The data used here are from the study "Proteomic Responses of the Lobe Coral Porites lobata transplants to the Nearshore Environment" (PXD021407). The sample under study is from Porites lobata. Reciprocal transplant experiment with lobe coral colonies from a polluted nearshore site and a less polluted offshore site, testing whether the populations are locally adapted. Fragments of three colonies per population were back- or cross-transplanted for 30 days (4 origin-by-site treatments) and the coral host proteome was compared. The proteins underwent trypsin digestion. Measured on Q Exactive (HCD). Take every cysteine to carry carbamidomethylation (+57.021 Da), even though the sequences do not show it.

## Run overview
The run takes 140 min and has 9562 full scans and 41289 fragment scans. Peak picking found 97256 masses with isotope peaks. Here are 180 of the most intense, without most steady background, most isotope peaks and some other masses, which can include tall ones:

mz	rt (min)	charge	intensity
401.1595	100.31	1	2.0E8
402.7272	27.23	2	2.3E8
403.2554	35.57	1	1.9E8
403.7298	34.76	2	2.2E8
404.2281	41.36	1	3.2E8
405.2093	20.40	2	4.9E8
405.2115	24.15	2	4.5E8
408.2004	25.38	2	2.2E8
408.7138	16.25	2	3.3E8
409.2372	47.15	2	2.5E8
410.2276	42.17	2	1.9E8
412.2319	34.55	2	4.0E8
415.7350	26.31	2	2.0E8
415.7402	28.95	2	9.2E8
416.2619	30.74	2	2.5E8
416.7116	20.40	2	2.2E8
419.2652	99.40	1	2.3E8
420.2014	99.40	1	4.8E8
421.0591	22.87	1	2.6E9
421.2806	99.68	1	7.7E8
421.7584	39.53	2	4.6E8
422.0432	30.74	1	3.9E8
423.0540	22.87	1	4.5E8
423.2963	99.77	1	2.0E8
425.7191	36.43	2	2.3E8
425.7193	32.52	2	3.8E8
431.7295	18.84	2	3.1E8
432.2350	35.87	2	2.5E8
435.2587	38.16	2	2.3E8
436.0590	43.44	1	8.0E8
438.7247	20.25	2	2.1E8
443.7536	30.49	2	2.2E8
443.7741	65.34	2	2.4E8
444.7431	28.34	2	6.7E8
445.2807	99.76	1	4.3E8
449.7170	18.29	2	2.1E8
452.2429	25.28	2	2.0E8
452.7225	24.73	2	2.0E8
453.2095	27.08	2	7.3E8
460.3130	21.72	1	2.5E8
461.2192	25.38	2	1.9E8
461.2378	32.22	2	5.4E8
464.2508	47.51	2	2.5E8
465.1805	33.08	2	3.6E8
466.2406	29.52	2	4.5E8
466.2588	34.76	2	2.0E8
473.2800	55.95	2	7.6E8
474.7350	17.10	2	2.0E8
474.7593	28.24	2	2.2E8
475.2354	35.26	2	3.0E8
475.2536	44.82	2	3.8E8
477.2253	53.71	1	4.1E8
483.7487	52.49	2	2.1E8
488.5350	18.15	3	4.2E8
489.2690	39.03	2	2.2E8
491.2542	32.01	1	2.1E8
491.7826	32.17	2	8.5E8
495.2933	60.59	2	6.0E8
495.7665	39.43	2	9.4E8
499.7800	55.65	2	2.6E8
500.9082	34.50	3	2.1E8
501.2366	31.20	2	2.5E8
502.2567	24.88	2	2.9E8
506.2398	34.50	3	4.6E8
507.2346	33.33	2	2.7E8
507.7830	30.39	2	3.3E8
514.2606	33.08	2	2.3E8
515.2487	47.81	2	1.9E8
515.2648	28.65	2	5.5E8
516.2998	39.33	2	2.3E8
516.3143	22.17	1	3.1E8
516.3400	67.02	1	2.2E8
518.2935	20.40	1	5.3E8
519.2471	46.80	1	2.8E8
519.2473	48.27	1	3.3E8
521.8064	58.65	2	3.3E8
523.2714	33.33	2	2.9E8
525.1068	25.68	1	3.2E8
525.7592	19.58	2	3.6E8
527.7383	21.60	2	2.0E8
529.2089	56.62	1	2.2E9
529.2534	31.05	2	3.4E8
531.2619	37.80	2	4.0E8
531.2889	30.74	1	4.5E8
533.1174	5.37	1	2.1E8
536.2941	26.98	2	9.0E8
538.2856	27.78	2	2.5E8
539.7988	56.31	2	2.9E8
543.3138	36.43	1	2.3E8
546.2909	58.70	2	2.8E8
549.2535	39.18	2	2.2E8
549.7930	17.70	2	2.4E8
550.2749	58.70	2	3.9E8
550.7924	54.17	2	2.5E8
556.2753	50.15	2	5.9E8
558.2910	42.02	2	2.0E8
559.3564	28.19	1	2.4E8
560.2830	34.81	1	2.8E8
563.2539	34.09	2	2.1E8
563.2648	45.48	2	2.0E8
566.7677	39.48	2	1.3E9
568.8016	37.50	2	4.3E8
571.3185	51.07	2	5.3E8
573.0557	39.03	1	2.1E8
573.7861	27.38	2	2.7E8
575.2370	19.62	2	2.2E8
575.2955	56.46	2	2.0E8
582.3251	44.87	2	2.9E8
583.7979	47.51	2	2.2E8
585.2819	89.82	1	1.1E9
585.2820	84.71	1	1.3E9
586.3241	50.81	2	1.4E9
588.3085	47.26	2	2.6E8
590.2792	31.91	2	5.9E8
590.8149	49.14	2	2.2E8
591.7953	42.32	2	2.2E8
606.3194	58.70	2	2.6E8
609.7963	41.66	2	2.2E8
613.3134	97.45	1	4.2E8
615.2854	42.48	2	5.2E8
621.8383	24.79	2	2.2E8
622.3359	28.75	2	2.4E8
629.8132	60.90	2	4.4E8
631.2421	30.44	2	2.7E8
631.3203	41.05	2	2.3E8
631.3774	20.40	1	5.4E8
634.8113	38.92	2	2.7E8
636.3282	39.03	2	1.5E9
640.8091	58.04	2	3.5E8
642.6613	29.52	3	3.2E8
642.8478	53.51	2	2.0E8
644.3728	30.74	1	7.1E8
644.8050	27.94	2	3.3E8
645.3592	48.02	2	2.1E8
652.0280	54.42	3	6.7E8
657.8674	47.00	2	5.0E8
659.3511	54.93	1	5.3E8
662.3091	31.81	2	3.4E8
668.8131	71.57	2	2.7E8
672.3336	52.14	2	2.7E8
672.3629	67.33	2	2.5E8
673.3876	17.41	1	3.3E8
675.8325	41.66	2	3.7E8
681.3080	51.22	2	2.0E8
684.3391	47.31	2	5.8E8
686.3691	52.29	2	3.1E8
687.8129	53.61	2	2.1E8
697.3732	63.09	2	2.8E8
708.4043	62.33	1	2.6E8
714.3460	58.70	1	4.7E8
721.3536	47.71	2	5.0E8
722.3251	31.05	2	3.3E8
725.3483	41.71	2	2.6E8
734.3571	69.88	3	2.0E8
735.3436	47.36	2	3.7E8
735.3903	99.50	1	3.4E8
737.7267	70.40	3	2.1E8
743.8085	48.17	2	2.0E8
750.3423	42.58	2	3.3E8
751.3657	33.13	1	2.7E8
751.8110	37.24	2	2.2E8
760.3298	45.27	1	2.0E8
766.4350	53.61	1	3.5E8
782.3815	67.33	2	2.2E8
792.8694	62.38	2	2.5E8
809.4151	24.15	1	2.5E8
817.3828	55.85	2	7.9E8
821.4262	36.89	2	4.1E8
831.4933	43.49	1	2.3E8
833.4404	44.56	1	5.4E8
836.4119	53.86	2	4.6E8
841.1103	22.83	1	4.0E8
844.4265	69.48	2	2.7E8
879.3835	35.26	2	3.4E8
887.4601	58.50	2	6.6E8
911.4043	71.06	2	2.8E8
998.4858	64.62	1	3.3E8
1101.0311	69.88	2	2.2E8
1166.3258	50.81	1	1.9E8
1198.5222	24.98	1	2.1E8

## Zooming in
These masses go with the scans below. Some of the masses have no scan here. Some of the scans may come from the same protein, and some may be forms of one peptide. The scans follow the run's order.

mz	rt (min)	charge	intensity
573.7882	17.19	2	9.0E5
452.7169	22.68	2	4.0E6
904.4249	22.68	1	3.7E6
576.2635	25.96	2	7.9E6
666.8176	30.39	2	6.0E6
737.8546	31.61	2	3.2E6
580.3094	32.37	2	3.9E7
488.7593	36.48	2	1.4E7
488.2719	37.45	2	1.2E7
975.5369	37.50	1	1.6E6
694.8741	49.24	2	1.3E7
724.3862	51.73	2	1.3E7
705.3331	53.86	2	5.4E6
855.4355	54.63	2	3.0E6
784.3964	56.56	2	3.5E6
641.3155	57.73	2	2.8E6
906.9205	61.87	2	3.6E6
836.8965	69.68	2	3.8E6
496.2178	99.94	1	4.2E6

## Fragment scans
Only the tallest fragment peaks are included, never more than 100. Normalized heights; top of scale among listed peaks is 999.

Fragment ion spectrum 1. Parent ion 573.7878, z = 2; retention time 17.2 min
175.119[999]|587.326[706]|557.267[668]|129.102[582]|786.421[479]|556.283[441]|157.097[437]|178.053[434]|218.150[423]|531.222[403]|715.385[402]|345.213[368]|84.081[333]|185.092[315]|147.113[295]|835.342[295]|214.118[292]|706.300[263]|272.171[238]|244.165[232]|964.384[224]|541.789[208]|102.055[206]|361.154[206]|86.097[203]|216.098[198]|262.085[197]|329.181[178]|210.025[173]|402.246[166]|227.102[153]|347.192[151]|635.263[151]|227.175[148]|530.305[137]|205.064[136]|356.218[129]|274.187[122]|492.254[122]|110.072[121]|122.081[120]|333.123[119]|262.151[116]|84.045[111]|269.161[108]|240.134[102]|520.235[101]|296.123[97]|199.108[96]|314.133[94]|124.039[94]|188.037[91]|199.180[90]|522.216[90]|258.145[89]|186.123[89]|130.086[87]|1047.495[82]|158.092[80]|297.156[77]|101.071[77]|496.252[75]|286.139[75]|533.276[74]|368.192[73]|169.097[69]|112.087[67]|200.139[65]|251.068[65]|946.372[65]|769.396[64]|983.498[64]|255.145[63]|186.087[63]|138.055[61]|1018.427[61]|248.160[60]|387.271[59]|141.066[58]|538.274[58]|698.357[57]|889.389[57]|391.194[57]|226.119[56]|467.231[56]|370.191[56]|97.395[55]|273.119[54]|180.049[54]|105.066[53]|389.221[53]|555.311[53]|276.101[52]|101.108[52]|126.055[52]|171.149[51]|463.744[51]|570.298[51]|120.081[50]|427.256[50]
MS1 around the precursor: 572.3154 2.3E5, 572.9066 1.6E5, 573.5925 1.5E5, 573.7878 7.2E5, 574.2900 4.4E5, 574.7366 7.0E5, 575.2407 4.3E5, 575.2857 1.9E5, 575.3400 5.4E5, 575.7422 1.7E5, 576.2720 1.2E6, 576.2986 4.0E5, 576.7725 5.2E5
Peaks accounted for: 175.119 (y1+), 274.187 (y2+), 402.246 (y3+), 530.305 (y4+), 587.326 (y5+), 715.385 (y6+), 786.421 (y7+), 467.231 (y8++), 1047.495 (y10+), 157.097 (b2+), 214.118 (b3+), 361.154 (b4+), 158.092 (y1-NH3+), 570.298 (y5-NH3+), 698.357 (y6-NH3+), 769.396 (y7-NH3+), 983.498 (y10-CH4SO+), 297.156 (b4-CH4SO+), 368.192 (b5-CH4SO+), 496.252 (b6-CH4SO+), 129.102 (a2+), 186.123 (a3+), 541.789 (p-CH4SO++), 262.085 (GGM[Oxidation] internal), 276.101 (GM[Oxidation]A internal), 333.123 (GGM[Oxidation]A internal), 84.045 (imm. Q-NH3), 101.071 (imm. Q), 112.087 (imm. R-NH3)
Leading candidate: VGGM[Oxidation]AQGQQVR (0.99)

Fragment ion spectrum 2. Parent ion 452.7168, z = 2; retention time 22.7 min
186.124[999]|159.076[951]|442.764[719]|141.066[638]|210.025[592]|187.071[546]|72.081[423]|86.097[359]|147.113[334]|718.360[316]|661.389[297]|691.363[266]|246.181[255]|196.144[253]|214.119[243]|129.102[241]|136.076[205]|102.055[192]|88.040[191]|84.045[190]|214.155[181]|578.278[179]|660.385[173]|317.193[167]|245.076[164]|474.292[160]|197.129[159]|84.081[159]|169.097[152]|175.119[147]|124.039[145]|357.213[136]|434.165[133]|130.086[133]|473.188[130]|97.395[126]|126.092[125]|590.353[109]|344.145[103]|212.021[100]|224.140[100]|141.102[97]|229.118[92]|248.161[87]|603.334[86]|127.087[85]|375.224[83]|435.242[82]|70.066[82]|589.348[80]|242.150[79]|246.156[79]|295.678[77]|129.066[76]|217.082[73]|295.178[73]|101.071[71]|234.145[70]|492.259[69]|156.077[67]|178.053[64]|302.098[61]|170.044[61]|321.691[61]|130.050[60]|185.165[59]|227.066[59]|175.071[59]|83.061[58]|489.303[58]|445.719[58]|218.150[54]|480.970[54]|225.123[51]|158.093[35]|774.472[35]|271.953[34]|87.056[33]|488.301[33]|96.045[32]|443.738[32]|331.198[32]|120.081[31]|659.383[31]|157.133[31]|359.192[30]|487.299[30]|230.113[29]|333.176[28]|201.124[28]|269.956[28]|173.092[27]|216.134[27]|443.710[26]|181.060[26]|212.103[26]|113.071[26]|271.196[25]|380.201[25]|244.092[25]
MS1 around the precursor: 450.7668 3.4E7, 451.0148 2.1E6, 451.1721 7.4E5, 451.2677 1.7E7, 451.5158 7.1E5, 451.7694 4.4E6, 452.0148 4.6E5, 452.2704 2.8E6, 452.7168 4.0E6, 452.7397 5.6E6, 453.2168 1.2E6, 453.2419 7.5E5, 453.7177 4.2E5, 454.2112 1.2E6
Peaks accounted for: 147.113 (y1+), 246.181 (y2+), 375.224 (y3+), 474.292 (y4+), 603.334 (y5+), 718.360 (y6+), 187.071 (b2+), 302.098 (b3+), 129.102 (y1-H2O+), 130.086 (y1-NH3+), 357.213 (y3-H2O+), 159.076 (a2+), 443.710 (p-H2O++), 344.145 (DEV internal), 473.188 (EDEV internal), 72.081 (imm. V), 84.045 (imm. E-H2O), 84.081 (imm. K-NH3), 88.040 (imm. D), 102.055 (imm. E)
Leading candidate: GEDEVEVK (0.99)

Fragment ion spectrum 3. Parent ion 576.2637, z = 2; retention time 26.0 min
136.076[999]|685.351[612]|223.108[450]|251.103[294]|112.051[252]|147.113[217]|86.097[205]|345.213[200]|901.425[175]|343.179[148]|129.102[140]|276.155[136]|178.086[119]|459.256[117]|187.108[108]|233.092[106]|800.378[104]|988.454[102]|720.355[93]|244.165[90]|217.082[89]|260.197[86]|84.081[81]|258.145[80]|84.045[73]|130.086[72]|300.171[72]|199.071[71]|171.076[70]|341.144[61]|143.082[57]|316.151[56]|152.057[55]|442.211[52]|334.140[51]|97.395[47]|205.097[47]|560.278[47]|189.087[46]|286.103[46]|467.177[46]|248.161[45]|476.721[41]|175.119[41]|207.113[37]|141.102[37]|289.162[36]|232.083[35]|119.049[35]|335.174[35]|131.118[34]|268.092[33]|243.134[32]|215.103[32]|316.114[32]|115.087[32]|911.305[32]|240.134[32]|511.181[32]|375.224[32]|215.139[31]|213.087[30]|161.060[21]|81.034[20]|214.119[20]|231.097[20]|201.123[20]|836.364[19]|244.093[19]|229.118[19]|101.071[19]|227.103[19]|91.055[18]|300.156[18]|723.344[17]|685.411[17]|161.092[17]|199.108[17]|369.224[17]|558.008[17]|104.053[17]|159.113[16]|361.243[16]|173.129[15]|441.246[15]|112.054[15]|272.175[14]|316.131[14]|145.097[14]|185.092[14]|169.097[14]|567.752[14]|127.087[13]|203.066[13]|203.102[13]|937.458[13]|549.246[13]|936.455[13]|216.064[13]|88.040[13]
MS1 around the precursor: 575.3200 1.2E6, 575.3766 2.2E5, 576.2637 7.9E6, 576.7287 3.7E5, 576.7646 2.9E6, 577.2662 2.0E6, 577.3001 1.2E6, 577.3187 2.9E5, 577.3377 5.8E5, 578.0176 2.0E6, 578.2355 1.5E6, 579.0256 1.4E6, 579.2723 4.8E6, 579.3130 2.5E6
Peaks accounted for: 147.113 (y1+), 248.161 (y2+), 345.213 (y3+), 459.256 (y4+), 685.351 (y6+), 343.179 (y6++), 800.378 (y7+), 901.425 (y8+), 988.454 (y9+), 251.103 (b2+), 467.177 (b4+), 129.102 (y1-H2O+), 130.086 (y1-NH3+), 441.246 (y4-H2O+), 442.211 (y8-H2O++), 233.092 (b2-H2O+), 334.140 (b3-H2O+), 223.108 (a2+), 567.752 (p-NH3++), 161.092 (ST-CO internal), 171.076 (ST-H2O internal), 185.092 (DP-CO internal), 189.087 (ST internal), 199.071 (TD-H2O internal), 199.108 (PT internal), 213.087 (DP internal), 217.082 (TD internal), 227.103 (PE internal), 244.093 (EN internal), 341.144 (PEN internal), 84.045 (imm. E-H2O), 84.081 (imm. K-NH3), 88.040 (imm. D), 136.076 (imm. Y)
Leading candidate: YSTDPENPTK (0.99)

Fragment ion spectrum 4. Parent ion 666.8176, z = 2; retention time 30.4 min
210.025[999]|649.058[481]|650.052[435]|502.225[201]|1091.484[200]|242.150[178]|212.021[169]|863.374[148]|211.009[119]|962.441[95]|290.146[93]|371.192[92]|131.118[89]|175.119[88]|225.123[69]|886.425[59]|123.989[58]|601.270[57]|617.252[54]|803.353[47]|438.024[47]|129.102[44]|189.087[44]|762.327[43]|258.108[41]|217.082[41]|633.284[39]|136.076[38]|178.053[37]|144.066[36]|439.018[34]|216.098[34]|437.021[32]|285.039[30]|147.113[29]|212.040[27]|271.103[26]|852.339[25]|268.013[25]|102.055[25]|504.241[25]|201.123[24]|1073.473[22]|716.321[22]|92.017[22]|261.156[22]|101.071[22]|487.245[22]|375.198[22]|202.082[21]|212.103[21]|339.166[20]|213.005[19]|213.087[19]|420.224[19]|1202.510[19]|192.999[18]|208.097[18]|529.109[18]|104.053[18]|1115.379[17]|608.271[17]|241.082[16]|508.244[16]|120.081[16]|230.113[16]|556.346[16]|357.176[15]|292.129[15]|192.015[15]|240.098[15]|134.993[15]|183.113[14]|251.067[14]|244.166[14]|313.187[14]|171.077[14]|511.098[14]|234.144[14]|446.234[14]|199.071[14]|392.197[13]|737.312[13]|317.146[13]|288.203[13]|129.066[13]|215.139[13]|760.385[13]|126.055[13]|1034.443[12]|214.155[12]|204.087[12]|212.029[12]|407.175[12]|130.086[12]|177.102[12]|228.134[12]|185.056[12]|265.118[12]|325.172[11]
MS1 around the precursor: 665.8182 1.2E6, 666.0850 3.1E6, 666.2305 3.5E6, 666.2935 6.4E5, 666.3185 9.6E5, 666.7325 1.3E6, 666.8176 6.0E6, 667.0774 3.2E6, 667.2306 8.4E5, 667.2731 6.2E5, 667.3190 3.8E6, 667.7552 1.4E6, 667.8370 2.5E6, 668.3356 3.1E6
Peaks accounted for: 175.119 (y1+), 375.198 (y3+), 504.241 (y4+), 633.284 (y5+), 317.146 (y5++), 762.327 (y6+), 863.374 (y7+), 962.441 (y8+), 1091.484 (y9+), 242.150 (b2+), 371.192 (b3+), 1073.473 (y9-H2O+), 1202.510 (y10-NH3+), 601.270 (y10-H2O++), 225.123 (b2-NH3+), 214.155 (a2+), 339.166 (QEV-H2O internal), 357.176 (QEV internal), 101.071 (imm. Q), 102.055 (imm. E)
Leading candidate: IQEVTEEEAER (0.99)

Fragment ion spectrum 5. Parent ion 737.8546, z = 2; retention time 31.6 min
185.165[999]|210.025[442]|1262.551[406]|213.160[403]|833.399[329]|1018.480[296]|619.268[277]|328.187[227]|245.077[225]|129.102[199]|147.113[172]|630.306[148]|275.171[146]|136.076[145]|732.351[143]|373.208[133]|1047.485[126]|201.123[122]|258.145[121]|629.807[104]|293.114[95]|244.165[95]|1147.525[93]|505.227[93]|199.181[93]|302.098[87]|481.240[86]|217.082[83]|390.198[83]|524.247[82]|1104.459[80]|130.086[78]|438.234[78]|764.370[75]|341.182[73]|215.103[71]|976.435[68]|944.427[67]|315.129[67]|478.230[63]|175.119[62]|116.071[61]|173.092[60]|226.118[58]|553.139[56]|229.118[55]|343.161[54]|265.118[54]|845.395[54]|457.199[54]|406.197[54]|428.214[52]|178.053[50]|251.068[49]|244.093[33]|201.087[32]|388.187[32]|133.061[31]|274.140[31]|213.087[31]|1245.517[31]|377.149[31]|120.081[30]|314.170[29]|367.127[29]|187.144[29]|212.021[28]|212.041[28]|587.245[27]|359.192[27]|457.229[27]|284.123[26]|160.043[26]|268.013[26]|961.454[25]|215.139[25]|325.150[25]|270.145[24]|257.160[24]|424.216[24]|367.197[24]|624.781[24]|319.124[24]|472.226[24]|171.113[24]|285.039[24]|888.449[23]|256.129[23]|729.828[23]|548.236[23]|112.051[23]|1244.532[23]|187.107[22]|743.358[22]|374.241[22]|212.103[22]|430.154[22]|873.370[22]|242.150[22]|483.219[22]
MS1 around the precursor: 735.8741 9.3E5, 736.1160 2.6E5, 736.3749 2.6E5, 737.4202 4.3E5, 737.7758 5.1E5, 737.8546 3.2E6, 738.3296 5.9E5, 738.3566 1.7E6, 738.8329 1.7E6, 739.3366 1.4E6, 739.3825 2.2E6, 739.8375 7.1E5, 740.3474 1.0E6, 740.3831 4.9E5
Peaks accounted for: 147.113 (y1+), 275.171 (y2+), 390.198 (y3+), 505.227 (y4+), 619.268 (y5+), 732.351 (y6+), 833.399 (y7+), 961.454 (y8+), 1018.480 (y9+), 1147.525 (y10+), 1262.551 (y11+), 213.160 (b2+), 328.187 (b3+), 457.229 (b4+), 743.358 (b7+), 129.102 (y1-H2O+), 130.086 (y1-NH3+), 257.160 (y2-H2O+), 258.145 (y2-NH3+), 944.427 (y8-NH3+), 472.226 (y8-H2O++), 1244.532 (y11-H2O+), 1245.517 (y11-NH3+), 185.165 (a2+), 187.107 (VD-CO internal), 187.144 (TL-CO internal), 215.103 (VD internal), 215.139 (TL internal), 217.082 (DE-CO internal), 244.093 (DQ internal), 245.077 (DE internal), 302.098 (DEG internal), 315.129 (EGQ internal), 343.161 (LND internal), 430.154 (DEGQ internal)
Leading candidate: LVDEGQTLNDDQK (0.99)

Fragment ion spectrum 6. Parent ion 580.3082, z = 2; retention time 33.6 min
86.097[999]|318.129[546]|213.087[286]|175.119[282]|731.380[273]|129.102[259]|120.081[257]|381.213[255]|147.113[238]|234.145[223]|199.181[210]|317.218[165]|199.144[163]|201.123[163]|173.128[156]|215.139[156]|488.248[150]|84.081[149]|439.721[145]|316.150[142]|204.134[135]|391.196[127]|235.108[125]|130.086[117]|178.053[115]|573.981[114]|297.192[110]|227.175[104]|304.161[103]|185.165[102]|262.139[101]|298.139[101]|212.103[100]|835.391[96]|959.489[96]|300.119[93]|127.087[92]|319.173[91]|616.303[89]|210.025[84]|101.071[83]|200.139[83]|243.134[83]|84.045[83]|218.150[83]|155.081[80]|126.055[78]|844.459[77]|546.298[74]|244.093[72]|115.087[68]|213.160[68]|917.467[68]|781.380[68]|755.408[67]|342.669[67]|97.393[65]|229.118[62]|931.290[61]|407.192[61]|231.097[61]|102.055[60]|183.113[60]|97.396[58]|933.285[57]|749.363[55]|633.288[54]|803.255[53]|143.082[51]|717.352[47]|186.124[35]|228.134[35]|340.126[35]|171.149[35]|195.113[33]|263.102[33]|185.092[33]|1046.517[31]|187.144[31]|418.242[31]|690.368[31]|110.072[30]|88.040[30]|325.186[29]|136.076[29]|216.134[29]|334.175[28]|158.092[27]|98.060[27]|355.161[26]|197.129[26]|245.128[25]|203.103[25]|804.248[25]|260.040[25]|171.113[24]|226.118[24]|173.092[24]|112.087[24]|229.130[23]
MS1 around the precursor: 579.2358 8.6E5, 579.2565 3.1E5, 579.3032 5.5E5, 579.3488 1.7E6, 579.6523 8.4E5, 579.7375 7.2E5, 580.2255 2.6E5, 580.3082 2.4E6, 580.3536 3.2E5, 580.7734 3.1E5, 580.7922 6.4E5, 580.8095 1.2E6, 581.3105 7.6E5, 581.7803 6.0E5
Peaks accounted for: 175.119 (y1+), 319.173 (y3+), 418.242 (y4+), 546.298 (y5+), 731.380 (y7+), 844.459 (y8+), 959.489 (y9+), 1046.517 (y10+), 201.123 (b2+), 316.150 (b3+), 158.092 (y1-NH3+), 183.113 (b2-H2O+), 298.139 (b3-H2O+), 173.128 (a2+), 84.045 (imm. Q-NH3), 86.097 (imm. L/I), 88.040 (imm. D), 101.071 (imm. Q), 112.087 (imm. R-NH3)
Leading candidate: LSDLGQQVGSR (0.98)

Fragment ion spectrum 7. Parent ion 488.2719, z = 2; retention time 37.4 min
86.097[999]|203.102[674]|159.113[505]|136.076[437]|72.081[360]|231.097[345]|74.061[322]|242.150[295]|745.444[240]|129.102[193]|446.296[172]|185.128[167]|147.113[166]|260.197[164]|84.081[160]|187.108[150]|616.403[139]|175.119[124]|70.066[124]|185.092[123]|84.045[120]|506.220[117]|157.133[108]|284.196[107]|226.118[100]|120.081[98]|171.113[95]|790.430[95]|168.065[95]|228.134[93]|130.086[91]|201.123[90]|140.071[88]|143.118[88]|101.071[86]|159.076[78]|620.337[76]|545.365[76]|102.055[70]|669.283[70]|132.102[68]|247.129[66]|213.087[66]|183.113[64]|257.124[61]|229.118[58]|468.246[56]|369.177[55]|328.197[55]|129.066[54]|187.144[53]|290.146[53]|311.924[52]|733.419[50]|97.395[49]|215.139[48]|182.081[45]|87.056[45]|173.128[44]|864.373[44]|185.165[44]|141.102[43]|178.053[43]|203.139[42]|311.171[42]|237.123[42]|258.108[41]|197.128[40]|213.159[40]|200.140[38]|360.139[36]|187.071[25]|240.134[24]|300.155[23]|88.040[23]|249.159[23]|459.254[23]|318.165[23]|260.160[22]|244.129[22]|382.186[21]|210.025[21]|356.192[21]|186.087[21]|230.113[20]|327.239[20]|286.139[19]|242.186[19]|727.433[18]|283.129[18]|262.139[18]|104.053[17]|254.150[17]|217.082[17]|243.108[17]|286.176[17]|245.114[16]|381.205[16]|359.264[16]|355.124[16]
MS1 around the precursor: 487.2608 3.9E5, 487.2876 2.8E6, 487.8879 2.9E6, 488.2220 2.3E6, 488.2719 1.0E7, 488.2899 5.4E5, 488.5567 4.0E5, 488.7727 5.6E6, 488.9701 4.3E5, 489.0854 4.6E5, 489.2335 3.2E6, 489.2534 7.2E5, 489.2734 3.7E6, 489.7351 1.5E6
Peaks accounted for: 147.113 (y1+), 260.197 (y2+), 359.264 (y3+), 446.296 (y4+), 545.365 (y5+), 616.403 (y6+), 745.444 (y7+), 231.097 (b2+), 360.139 (b3+), 129.102 (y1-H2O+), 130.086 (y1-NH3+), 242.186 (y2-H2O+), 215.139 (y4-NH3++), 727.433 (y7-H2O+), 213.087 (b2-H2O+), 74.061 (a1+), 203.102 (a2+), 143.118 (AV-CO internal), 159.113 (VS-CO internal), 171.113 (AV internal), 185.165 (VL-CO internal), 187.108 (VS internal), 213.159 (VL internal), 286.176 (VSV internal), 300.155 (EAV internal), 72.081 (imm. V), 84.045 (imm. E-H2O), 84.081 (imm. K-NH3), 86.097 (imm. L/I), 102.055 (imm. E)
Leading candidate: TEEAVSVLK (0.99)

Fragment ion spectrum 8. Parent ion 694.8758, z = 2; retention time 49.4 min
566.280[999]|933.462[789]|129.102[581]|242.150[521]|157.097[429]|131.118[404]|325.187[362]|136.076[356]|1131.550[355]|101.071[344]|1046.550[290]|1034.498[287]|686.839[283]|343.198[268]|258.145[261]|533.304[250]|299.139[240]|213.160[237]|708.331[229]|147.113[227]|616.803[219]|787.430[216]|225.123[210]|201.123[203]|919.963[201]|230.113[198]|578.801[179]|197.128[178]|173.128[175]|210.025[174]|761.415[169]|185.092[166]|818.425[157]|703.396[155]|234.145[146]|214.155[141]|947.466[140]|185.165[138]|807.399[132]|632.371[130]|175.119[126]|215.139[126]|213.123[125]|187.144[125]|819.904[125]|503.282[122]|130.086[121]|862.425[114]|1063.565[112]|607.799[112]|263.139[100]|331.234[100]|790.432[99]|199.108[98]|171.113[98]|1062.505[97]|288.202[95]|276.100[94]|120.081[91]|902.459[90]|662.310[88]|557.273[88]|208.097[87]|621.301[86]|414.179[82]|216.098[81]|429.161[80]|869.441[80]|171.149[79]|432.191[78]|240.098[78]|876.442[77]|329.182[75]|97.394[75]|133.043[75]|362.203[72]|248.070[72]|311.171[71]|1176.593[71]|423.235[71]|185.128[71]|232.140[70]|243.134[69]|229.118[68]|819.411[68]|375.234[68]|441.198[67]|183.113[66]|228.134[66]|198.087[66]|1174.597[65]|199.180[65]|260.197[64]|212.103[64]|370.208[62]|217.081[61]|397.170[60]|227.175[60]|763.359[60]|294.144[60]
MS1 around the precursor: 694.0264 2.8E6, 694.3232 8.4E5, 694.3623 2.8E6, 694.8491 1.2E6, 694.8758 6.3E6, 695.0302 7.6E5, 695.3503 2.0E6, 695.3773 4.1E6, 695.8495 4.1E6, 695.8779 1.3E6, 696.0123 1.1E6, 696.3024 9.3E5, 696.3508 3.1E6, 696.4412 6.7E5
Peaks accounted for: none made
Leading candidate: unknown

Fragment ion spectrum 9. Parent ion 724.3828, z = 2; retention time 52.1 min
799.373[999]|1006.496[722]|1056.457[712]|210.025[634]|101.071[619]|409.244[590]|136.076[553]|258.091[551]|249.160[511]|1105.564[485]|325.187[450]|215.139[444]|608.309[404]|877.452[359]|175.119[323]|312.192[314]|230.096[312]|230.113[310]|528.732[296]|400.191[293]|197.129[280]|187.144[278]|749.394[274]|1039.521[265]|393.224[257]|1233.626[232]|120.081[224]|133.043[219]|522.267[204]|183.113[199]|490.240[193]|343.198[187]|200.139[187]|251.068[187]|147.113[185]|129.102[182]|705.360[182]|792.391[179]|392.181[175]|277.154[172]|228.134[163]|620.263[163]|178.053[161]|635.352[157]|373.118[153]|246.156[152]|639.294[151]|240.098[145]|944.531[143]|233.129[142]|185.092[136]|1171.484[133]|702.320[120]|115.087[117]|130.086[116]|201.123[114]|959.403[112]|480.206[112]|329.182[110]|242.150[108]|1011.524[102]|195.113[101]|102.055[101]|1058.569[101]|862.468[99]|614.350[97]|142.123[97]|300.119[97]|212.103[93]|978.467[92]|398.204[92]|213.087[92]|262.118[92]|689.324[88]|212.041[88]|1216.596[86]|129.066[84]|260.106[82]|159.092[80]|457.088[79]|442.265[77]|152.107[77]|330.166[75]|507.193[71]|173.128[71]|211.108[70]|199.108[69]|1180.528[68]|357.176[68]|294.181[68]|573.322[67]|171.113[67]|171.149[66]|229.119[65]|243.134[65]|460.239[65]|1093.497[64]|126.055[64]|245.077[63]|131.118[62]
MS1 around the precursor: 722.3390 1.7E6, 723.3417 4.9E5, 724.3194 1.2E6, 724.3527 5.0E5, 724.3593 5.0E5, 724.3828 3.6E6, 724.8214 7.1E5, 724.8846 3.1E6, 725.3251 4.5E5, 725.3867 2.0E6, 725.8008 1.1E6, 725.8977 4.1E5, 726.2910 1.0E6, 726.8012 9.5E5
Peaks accounted for: 175.119 (y1+), 246.156 (y2+), 393.224 (y3+), 522.267 (y4+), 635.352 (y5+), 749.394 (y6+), 877.452 (y7+), 1006.496 (y8+), 1105.564 (y9+), 1233.626 (y10+), 215.139 (b2+), 343.198 (b3+), 442.265 (b4+), 1216.596 (y10-NH3+), 608.309 (y10-H2O++), 197.129 (b2-H2O+), 325.187 (b3-H2O+), 187.144 (a2+), 329.182 (TQV internal), 357.176 (QVE internal), 101.071 (imm. Q), 102.055 (imm. E), 120.081 (imm. F)
Leading candidate: LTQVEQNLEFAR (0.99)

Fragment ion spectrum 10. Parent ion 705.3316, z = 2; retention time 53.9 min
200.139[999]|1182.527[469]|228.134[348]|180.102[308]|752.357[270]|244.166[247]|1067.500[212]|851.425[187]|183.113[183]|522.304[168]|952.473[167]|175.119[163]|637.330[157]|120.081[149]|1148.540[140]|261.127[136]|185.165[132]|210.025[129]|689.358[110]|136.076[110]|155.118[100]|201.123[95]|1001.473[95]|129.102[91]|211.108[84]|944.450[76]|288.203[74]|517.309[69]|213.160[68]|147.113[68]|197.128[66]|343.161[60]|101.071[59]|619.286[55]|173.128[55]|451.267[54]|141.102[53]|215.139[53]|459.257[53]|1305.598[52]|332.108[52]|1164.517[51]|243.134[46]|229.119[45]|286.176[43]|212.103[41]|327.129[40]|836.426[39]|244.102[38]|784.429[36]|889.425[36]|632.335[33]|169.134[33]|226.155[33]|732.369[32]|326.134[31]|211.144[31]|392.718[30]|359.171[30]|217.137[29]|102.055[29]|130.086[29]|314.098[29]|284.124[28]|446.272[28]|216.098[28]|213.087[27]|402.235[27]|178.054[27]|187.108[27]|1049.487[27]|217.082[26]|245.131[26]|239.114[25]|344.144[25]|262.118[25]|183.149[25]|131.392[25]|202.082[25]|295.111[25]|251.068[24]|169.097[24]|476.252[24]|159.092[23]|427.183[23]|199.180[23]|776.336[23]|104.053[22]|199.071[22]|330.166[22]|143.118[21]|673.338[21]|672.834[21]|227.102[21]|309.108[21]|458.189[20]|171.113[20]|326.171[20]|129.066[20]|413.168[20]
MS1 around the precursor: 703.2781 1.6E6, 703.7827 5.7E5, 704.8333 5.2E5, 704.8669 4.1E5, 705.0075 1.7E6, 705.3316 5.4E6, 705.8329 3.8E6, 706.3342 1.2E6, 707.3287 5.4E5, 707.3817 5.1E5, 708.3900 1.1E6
Peaks accounted for: 175.119 (y1+), 288.203 (y2+), 451.267 (y3+), 522.304 (y4+), 637.330 (y5+), 752.357 (y6+), 851.425 (y7+), 952.473 (y8+), 1067.500 (y9+), 1182.527 (y10+), 228.134 (b2+), 343.161 (b3+), 458.189 (b4+), 1049.487 (y9-H2O+), 1164.517 (y10-H2O+), 211.108 (b2-NH3+), 326.134 (b3-NH3+), 200.139 (a2+), 173.128 (TV-CO internal), 183.113 (TV-H2O internal), 199.071 (DT-H2O internal), 201.123 (TV internal), 217.082 (DT internal), 229.119 (LD internal), 314.098 (DDT-H2O internal), 332.108 (DDT internal), 344.144 (LDD internal), 136.076 (imm. Y)
Leading candidate: NLDDTVDDAYLR (0.99)

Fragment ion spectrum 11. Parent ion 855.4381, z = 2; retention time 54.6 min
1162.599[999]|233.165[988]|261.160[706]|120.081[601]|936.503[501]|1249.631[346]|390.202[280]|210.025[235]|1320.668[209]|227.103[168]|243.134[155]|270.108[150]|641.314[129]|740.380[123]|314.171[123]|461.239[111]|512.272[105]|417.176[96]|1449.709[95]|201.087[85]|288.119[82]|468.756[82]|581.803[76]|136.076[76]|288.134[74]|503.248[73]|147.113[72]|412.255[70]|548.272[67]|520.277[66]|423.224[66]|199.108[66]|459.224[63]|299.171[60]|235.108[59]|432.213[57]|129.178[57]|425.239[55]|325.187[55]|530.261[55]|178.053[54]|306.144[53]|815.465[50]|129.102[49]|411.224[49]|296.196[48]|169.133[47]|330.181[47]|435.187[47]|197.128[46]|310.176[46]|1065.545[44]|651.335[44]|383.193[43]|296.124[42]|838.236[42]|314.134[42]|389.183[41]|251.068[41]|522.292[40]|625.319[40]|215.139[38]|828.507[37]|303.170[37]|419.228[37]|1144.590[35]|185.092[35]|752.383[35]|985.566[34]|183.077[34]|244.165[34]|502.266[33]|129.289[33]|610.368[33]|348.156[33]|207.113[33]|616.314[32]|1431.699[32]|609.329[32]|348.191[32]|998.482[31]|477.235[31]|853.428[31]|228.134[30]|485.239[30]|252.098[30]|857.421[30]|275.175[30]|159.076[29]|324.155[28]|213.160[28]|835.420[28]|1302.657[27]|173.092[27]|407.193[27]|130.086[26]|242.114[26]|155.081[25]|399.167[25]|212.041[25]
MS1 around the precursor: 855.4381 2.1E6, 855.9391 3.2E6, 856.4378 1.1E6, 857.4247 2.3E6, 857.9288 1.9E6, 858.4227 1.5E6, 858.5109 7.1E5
Peaks accounted for: 147.113 (y1+), 310.176 (y2+), 411.224 (y3+), 512.272 (y4+), 641.314 (y5+), 740.380 (y6+), 936.503 (y8+), 468.756 (y8++), 1065.545 (y9+), 1162.599 (y10+), 581.803 (y10++), 1249.631 (y11+), 625.319 (y11++), 1320.668 (y12+), 1449.709 (y13+), 261.160 (b2+), 390.202 (b3+), 461.239 (b4+), 548.272 (b5+), 129.102 (y1-H2O+), 130.086 (y1-NH3+), 1144.590 (y10-H2O+), 616.314 (y11-H2O++), 1302.657 (y12-H2O+), 1431.699 (y13-H2O+), 530.261 (b5-H2O+), 233.165 (a2+), 520.277 (a5+), 159.076 (AS internal), 169.133 (PV-CO internal), 173.092 (EA-CO internal), 183.077 (EA-H2O internal), 185.092 (SP internal), 197.128 (PV internal), 199.108 (PE-CO internal), 201.087 (EA internal), 215.139 (LE-CO internal), 227.103 (PE internal), 243.134 (LE internal), 270.108 (EAS-H2O internal), 288.119 (EAS internal), 296.124 (SPE-H2O internal), 296.196 (PVV internal), 306.144 (PEP-H2O internal), 314.134 (SPE internal), 314.171 (LEA internal), 324.155 (PEP internal), 423.224 (PEPV internal), 425.239 (EPVV internal), 522.292 (PEPVV internal), 651.335 (PEPVVE internal), 120.081 (imm. F), 136.076 (imm. Y)
Leading candidate: FLEASPEPVVETTYK (0.99)

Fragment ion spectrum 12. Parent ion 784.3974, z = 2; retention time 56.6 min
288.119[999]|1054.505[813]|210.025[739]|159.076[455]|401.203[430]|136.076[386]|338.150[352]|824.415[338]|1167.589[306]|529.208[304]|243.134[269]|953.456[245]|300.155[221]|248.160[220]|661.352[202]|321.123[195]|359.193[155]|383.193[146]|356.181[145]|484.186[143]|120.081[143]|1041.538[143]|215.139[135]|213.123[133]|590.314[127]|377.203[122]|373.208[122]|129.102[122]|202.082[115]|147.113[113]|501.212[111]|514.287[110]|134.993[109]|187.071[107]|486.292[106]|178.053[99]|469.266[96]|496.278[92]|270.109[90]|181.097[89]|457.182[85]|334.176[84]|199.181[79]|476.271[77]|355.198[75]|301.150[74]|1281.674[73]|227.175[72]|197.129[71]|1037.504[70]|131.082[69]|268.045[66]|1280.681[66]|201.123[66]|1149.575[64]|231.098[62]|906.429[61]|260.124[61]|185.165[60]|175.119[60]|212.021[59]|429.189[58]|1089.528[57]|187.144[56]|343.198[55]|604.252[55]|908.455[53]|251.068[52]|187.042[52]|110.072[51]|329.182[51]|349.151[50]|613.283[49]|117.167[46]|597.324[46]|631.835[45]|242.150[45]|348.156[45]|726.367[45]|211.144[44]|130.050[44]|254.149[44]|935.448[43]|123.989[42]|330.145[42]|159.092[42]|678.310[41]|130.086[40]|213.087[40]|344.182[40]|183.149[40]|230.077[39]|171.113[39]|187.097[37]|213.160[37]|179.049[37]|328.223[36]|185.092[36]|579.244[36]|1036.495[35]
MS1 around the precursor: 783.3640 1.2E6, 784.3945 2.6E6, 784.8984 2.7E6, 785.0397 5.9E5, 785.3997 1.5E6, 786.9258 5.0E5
Peaks accounted for: 147.113 (y1+), 248.160 (y2+), 377.203 (y3+), 476.271 (y4+), 590.314 (y5+), 661.352 (y6+), 824.415 (y7+), 953.456 (y8+), 1054.505 (y9+), 1167.589 (y10+), 1280.681 (y11+), 159.076 (b2+), 288.119 (b3+), 401.203 (b4+), 514.287 (b5+), 129.102 (y1-H2O+), 130.086 (y1-NH3+), 359.193 (y3-H2O+), 935.448 (y8-H2O+), 1036.495 (y9-H2O+), 1149.575 (y10-H2O+), 631.835 (y11-H2O++), 270.109 (b3-H2O+), 383.193 (b4-H2O+), 496.278 (b5-H2O+), 597.324 (b6-H2O+), 726.367 (b7-H2O+), 131.082 (a2+), 260.124 (a3+), 373.208 (a4+), 486.292 (a5+), 187.071 (GE internal), 187.144 (LT-CO internal), 197.129 (LT-H2O internal), 199.181 (LL-CO internal), 213.087 (TE-H2O internal), 215.139 (LT internal), 227.175 (LL internal), 231.098 (TE internal), 243.134 (EL internal), 300.155 (GEL internal), 328.223 (LLT internal), 344.182 (LTE internal), 349.151 (YAN internal), 136.076 (imm. Y), 1281.674 (y11+ isotope)
Leading candidate: TGELLTEYANVETK (0.99)

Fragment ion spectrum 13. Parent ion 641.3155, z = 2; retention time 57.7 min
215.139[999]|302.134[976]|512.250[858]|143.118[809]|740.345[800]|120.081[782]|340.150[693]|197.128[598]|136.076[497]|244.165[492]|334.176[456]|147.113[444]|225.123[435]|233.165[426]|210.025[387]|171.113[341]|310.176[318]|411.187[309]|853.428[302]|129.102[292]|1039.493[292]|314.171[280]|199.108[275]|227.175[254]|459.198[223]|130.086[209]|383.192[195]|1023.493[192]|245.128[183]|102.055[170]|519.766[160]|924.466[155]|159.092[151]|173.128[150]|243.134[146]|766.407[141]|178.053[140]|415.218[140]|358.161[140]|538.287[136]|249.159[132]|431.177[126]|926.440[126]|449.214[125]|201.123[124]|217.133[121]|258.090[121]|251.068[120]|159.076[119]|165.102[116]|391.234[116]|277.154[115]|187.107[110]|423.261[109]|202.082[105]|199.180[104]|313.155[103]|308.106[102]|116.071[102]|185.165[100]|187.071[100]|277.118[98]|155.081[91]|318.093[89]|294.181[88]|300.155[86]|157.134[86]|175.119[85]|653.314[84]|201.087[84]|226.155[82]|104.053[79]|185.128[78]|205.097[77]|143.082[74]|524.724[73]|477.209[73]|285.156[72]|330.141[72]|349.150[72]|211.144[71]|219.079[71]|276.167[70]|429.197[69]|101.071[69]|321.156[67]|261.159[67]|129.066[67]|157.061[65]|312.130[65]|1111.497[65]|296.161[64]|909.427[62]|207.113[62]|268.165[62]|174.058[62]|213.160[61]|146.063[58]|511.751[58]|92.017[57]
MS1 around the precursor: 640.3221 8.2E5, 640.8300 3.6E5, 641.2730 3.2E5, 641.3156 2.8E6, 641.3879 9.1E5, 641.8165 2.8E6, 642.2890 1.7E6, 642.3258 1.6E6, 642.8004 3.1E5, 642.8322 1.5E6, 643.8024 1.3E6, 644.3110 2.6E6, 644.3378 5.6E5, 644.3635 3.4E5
Peaks accounted for: 147.113 (y1+), 310.176 (y2+), 423.261 (y3+), 538.287 (y4+), 653.314 (y5+), 740.345 (y6+), 853.428 (y7+), 924.466 (y8+), 1039.493 (y9+), 243.134 (b2+), 358.161 (b3+), 429.197 (b4+), 129.102 (y1-H2O+), 130.086 (y1-NH3+), 225.123 (b2-H2O+), 340.150 (b3-H2O+), 411.187 (b4-H2O+), 102.055 (a1+), 215.139 (a2+), 300.155 (LDA internal), 318.093 (SDD internal), 431.177 (LSDD internal), 136.076 (imm. Y)
Leading candidate: ELDALSDDLYK (0.99)

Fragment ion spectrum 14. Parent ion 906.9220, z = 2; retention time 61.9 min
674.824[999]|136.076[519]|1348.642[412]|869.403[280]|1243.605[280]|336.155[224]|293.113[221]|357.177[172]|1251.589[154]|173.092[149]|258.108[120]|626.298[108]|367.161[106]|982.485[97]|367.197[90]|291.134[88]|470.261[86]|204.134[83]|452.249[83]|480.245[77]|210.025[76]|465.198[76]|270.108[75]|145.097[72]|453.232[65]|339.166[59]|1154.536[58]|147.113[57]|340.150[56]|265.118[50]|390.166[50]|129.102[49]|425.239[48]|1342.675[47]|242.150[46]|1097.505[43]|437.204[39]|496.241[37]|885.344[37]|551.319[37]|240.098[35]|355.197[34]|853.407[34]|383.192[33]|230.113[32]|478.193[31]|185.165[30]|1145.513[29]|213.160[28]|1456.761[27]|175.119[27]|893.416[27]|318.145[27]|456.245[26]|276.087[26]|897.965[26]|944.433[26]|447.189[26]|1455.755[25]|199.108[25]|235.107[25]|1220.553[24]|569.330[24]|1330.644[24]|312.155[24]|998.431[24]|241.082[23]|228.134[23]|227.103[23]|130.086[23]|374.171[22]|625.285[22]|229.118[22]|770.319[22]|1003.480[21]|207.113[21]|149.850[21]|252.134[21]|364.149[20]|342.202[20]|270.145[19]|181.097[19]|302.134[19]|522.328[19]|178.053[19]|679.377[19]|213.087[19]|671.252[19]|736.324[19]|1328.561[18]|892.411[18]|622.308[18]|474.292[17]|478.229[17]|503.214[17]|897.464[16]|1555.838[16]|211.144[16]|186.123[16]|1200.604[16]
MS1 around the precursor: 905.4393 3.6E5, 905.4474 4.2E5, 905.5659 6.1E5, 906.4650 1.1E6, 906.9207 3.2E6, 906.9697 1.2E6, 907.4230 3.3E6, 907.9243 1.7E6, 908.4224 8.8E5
Peaks accounted for: none made
Leading candidate: none found

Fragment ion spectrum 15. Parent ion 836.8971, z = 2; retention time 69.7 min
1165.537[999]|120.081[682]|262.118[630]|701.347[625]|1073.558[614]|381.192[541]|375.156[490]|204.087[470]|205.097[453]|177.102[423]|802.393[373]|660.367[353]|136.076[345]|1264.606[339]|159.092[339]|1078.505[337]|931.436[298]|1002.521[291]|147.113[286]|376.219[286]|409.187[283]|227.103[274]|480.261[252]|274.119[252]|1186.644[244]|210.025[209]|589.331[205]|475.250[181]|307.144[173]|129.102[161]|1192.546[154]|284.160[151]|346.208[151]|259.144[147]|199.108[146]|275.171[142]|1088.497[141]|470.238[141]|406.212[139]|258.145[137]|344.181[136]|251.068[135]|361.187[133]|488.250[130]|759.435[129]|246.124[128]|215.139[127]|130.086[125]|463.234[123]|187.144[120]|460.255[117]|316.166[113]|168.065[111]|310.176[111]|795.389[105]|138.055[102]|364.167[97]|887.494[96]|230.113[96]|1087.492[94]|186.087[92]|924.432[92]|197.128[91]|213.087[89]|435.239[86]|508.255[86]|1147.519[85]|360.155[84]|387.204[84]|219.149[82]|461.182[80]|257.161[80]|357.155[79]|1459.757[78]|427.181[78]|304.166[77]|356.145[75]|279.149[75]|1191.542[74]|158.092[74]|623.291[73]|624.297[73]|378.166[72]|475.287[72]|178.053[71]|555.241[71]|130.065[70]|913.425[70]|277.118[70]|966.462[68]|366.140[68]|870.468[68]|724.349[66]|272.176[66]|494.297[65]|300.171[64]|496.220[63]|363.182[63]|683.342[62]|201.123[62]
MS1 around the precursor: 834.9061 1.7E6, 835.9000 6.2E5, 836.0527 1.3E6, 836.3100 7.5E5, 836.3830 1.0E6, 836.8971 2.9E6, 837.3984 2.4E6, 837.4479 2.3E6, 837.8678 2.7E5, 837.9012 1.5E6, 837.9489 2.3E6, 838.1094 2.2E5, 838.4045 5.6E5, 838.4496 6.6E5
Peaks accounted for: 147.113 (y1+), 275.171 (y2+), 346.208 (y3+), 475.250 (y4+), 701.347 (y6+), 802.393 (y7+), 931.436 (y8+), 1078.505 (y9+), 1165.537 (y10+), 1264.606 (y11+), 205.097 (b2+), 262.118 (b3+), 409.187 (b4+), 508.255 (b5+), 129.102 (y1-H2O+), 130.086 (y1-NH3+), 257.161 (y2-H2O+), 258.145 (y2-NH3+), 683.342 (y6-H2O+), 913.425 (y8-H2O+), 1147.519 (y10-H2O+), 624.297 (y11-NH3++), 724.349 (b7-H2O+), 177.102 (a2+), 381.192 (a4+), 480.261 (a5+), 304.166 (GFV internal), 356.145 (PEE internal), 360.155 (FET-H2O internal), 378.166 (FET internal), 427.181 (PEEA internal), 555.241 (PEEAQ internal), 120.081 (imm. F)
Leading candidate: GFGFVSFETPEEAQK (0.99)
Probably mixed in: GEWIHPEIDNPEYEADDALYK (3+), giving 310.176 (y2+), 494.297 (y4+), 623.291 (b5+), 795.389 (y7+), 924.432 (y8+), 1087.492 (y9+), 1191.542 (b10+)

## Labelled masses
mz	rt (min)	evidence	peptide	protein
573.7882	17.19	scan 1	VGGM[Oxidation]AQGQQVR	Polyadenylate-binding protein (A0ABN8QLE7)
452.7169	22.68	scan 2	GEDEVEVK	Large ribosomal subunit protein uL22 (A0ABN8N8I0)
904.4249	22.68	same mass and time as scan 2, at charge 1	GEDEVEVK	Large ribosomal subunit protein uL22 (A0ABN8N8I0)
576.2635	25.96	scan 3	YSTDPENPTK	Large ribosomal subunit protein uL22 (A0ABN8N8I0)
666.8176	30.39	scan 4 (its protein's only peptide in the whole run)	IQEVTEEEAER	Nuclear migration protein nudC (A0ABN8MTR5) (rests on one peptide)
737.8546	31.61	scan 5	LVDEGQTLNDDQK	Caprin-1 dimerization domain-containing protein (A0ABN8QZE6)
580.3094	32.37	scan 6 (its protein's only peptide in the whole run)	LSDLGQQVGSR	Trafficking protein particle complex subunit 5 (A0ABN8P693) (rests on one peptide)
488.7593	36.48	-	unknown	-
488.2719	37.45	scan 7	TEEAVSVLK	Polyadenylate-binding protein (A0ABN8QLE7)
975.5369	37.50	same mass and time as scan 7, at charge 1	TEEAVSVLK	Polyadenylate-binding protein (A0ABN8QLE7)
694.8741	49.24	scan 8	unknown	-
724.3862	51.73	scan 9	LTQVEQNLEFAR	Caprin-1 dimerization domain-containing protein (A0ABN8QZE6)
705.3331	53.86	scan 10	NLDDTVDDAYLR	Polyadenylate-binding protein (A0ABN8QLE7)
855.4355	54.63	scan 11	FLEASPEPVVETTYK	Caprin-1 dimerization domain-containing protein (A0ABN8QZE6)
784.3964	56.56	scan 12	TGELLTEYANVETK	Uncharacterized protein (A0ABN8NHV1)
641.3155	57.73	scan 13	ELDALSDDLYK	Uncharacterized protein (A0ABN8NHV1)
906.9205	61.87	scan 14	unknown	-
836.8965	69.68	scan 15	GFGFVSFETPEEAQK	Polyadenylate-binding protein (A0ABN8QLE7)
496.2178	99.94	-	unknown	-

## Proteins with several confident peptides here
- Scans 1, 7, 10 and 15: 4 peptides of Polyadenylate-binding protein (PLOB_00007626, A0ABN8QLE7). These scans cover residues 235-249, 303-314, 491-501 and 614-622 of its 635 residues.
- Scans 2 and 3: 2 peptides of Large ribosomal subunit protein uL22 (PLOB_00000716, A0ABN8N8I0). These scans cover residues 4-13 and 162-169 of its 185 residues.
- Scans 5, 9 and 11: 3 peptides of Caprin-1 dimerization domain-containing protein (PLOB_00012366, A0ABN8QZE6). These scans cover residues 49-61, 67-78 and 188-202 of its 453 residues.
- Scans 12 and 13: 2 peptides of Uncharacterized protein (PLOB_00018911, A0ABN8NHV1). These scans cover residues 225-238 and 388-398 of its 531 residues.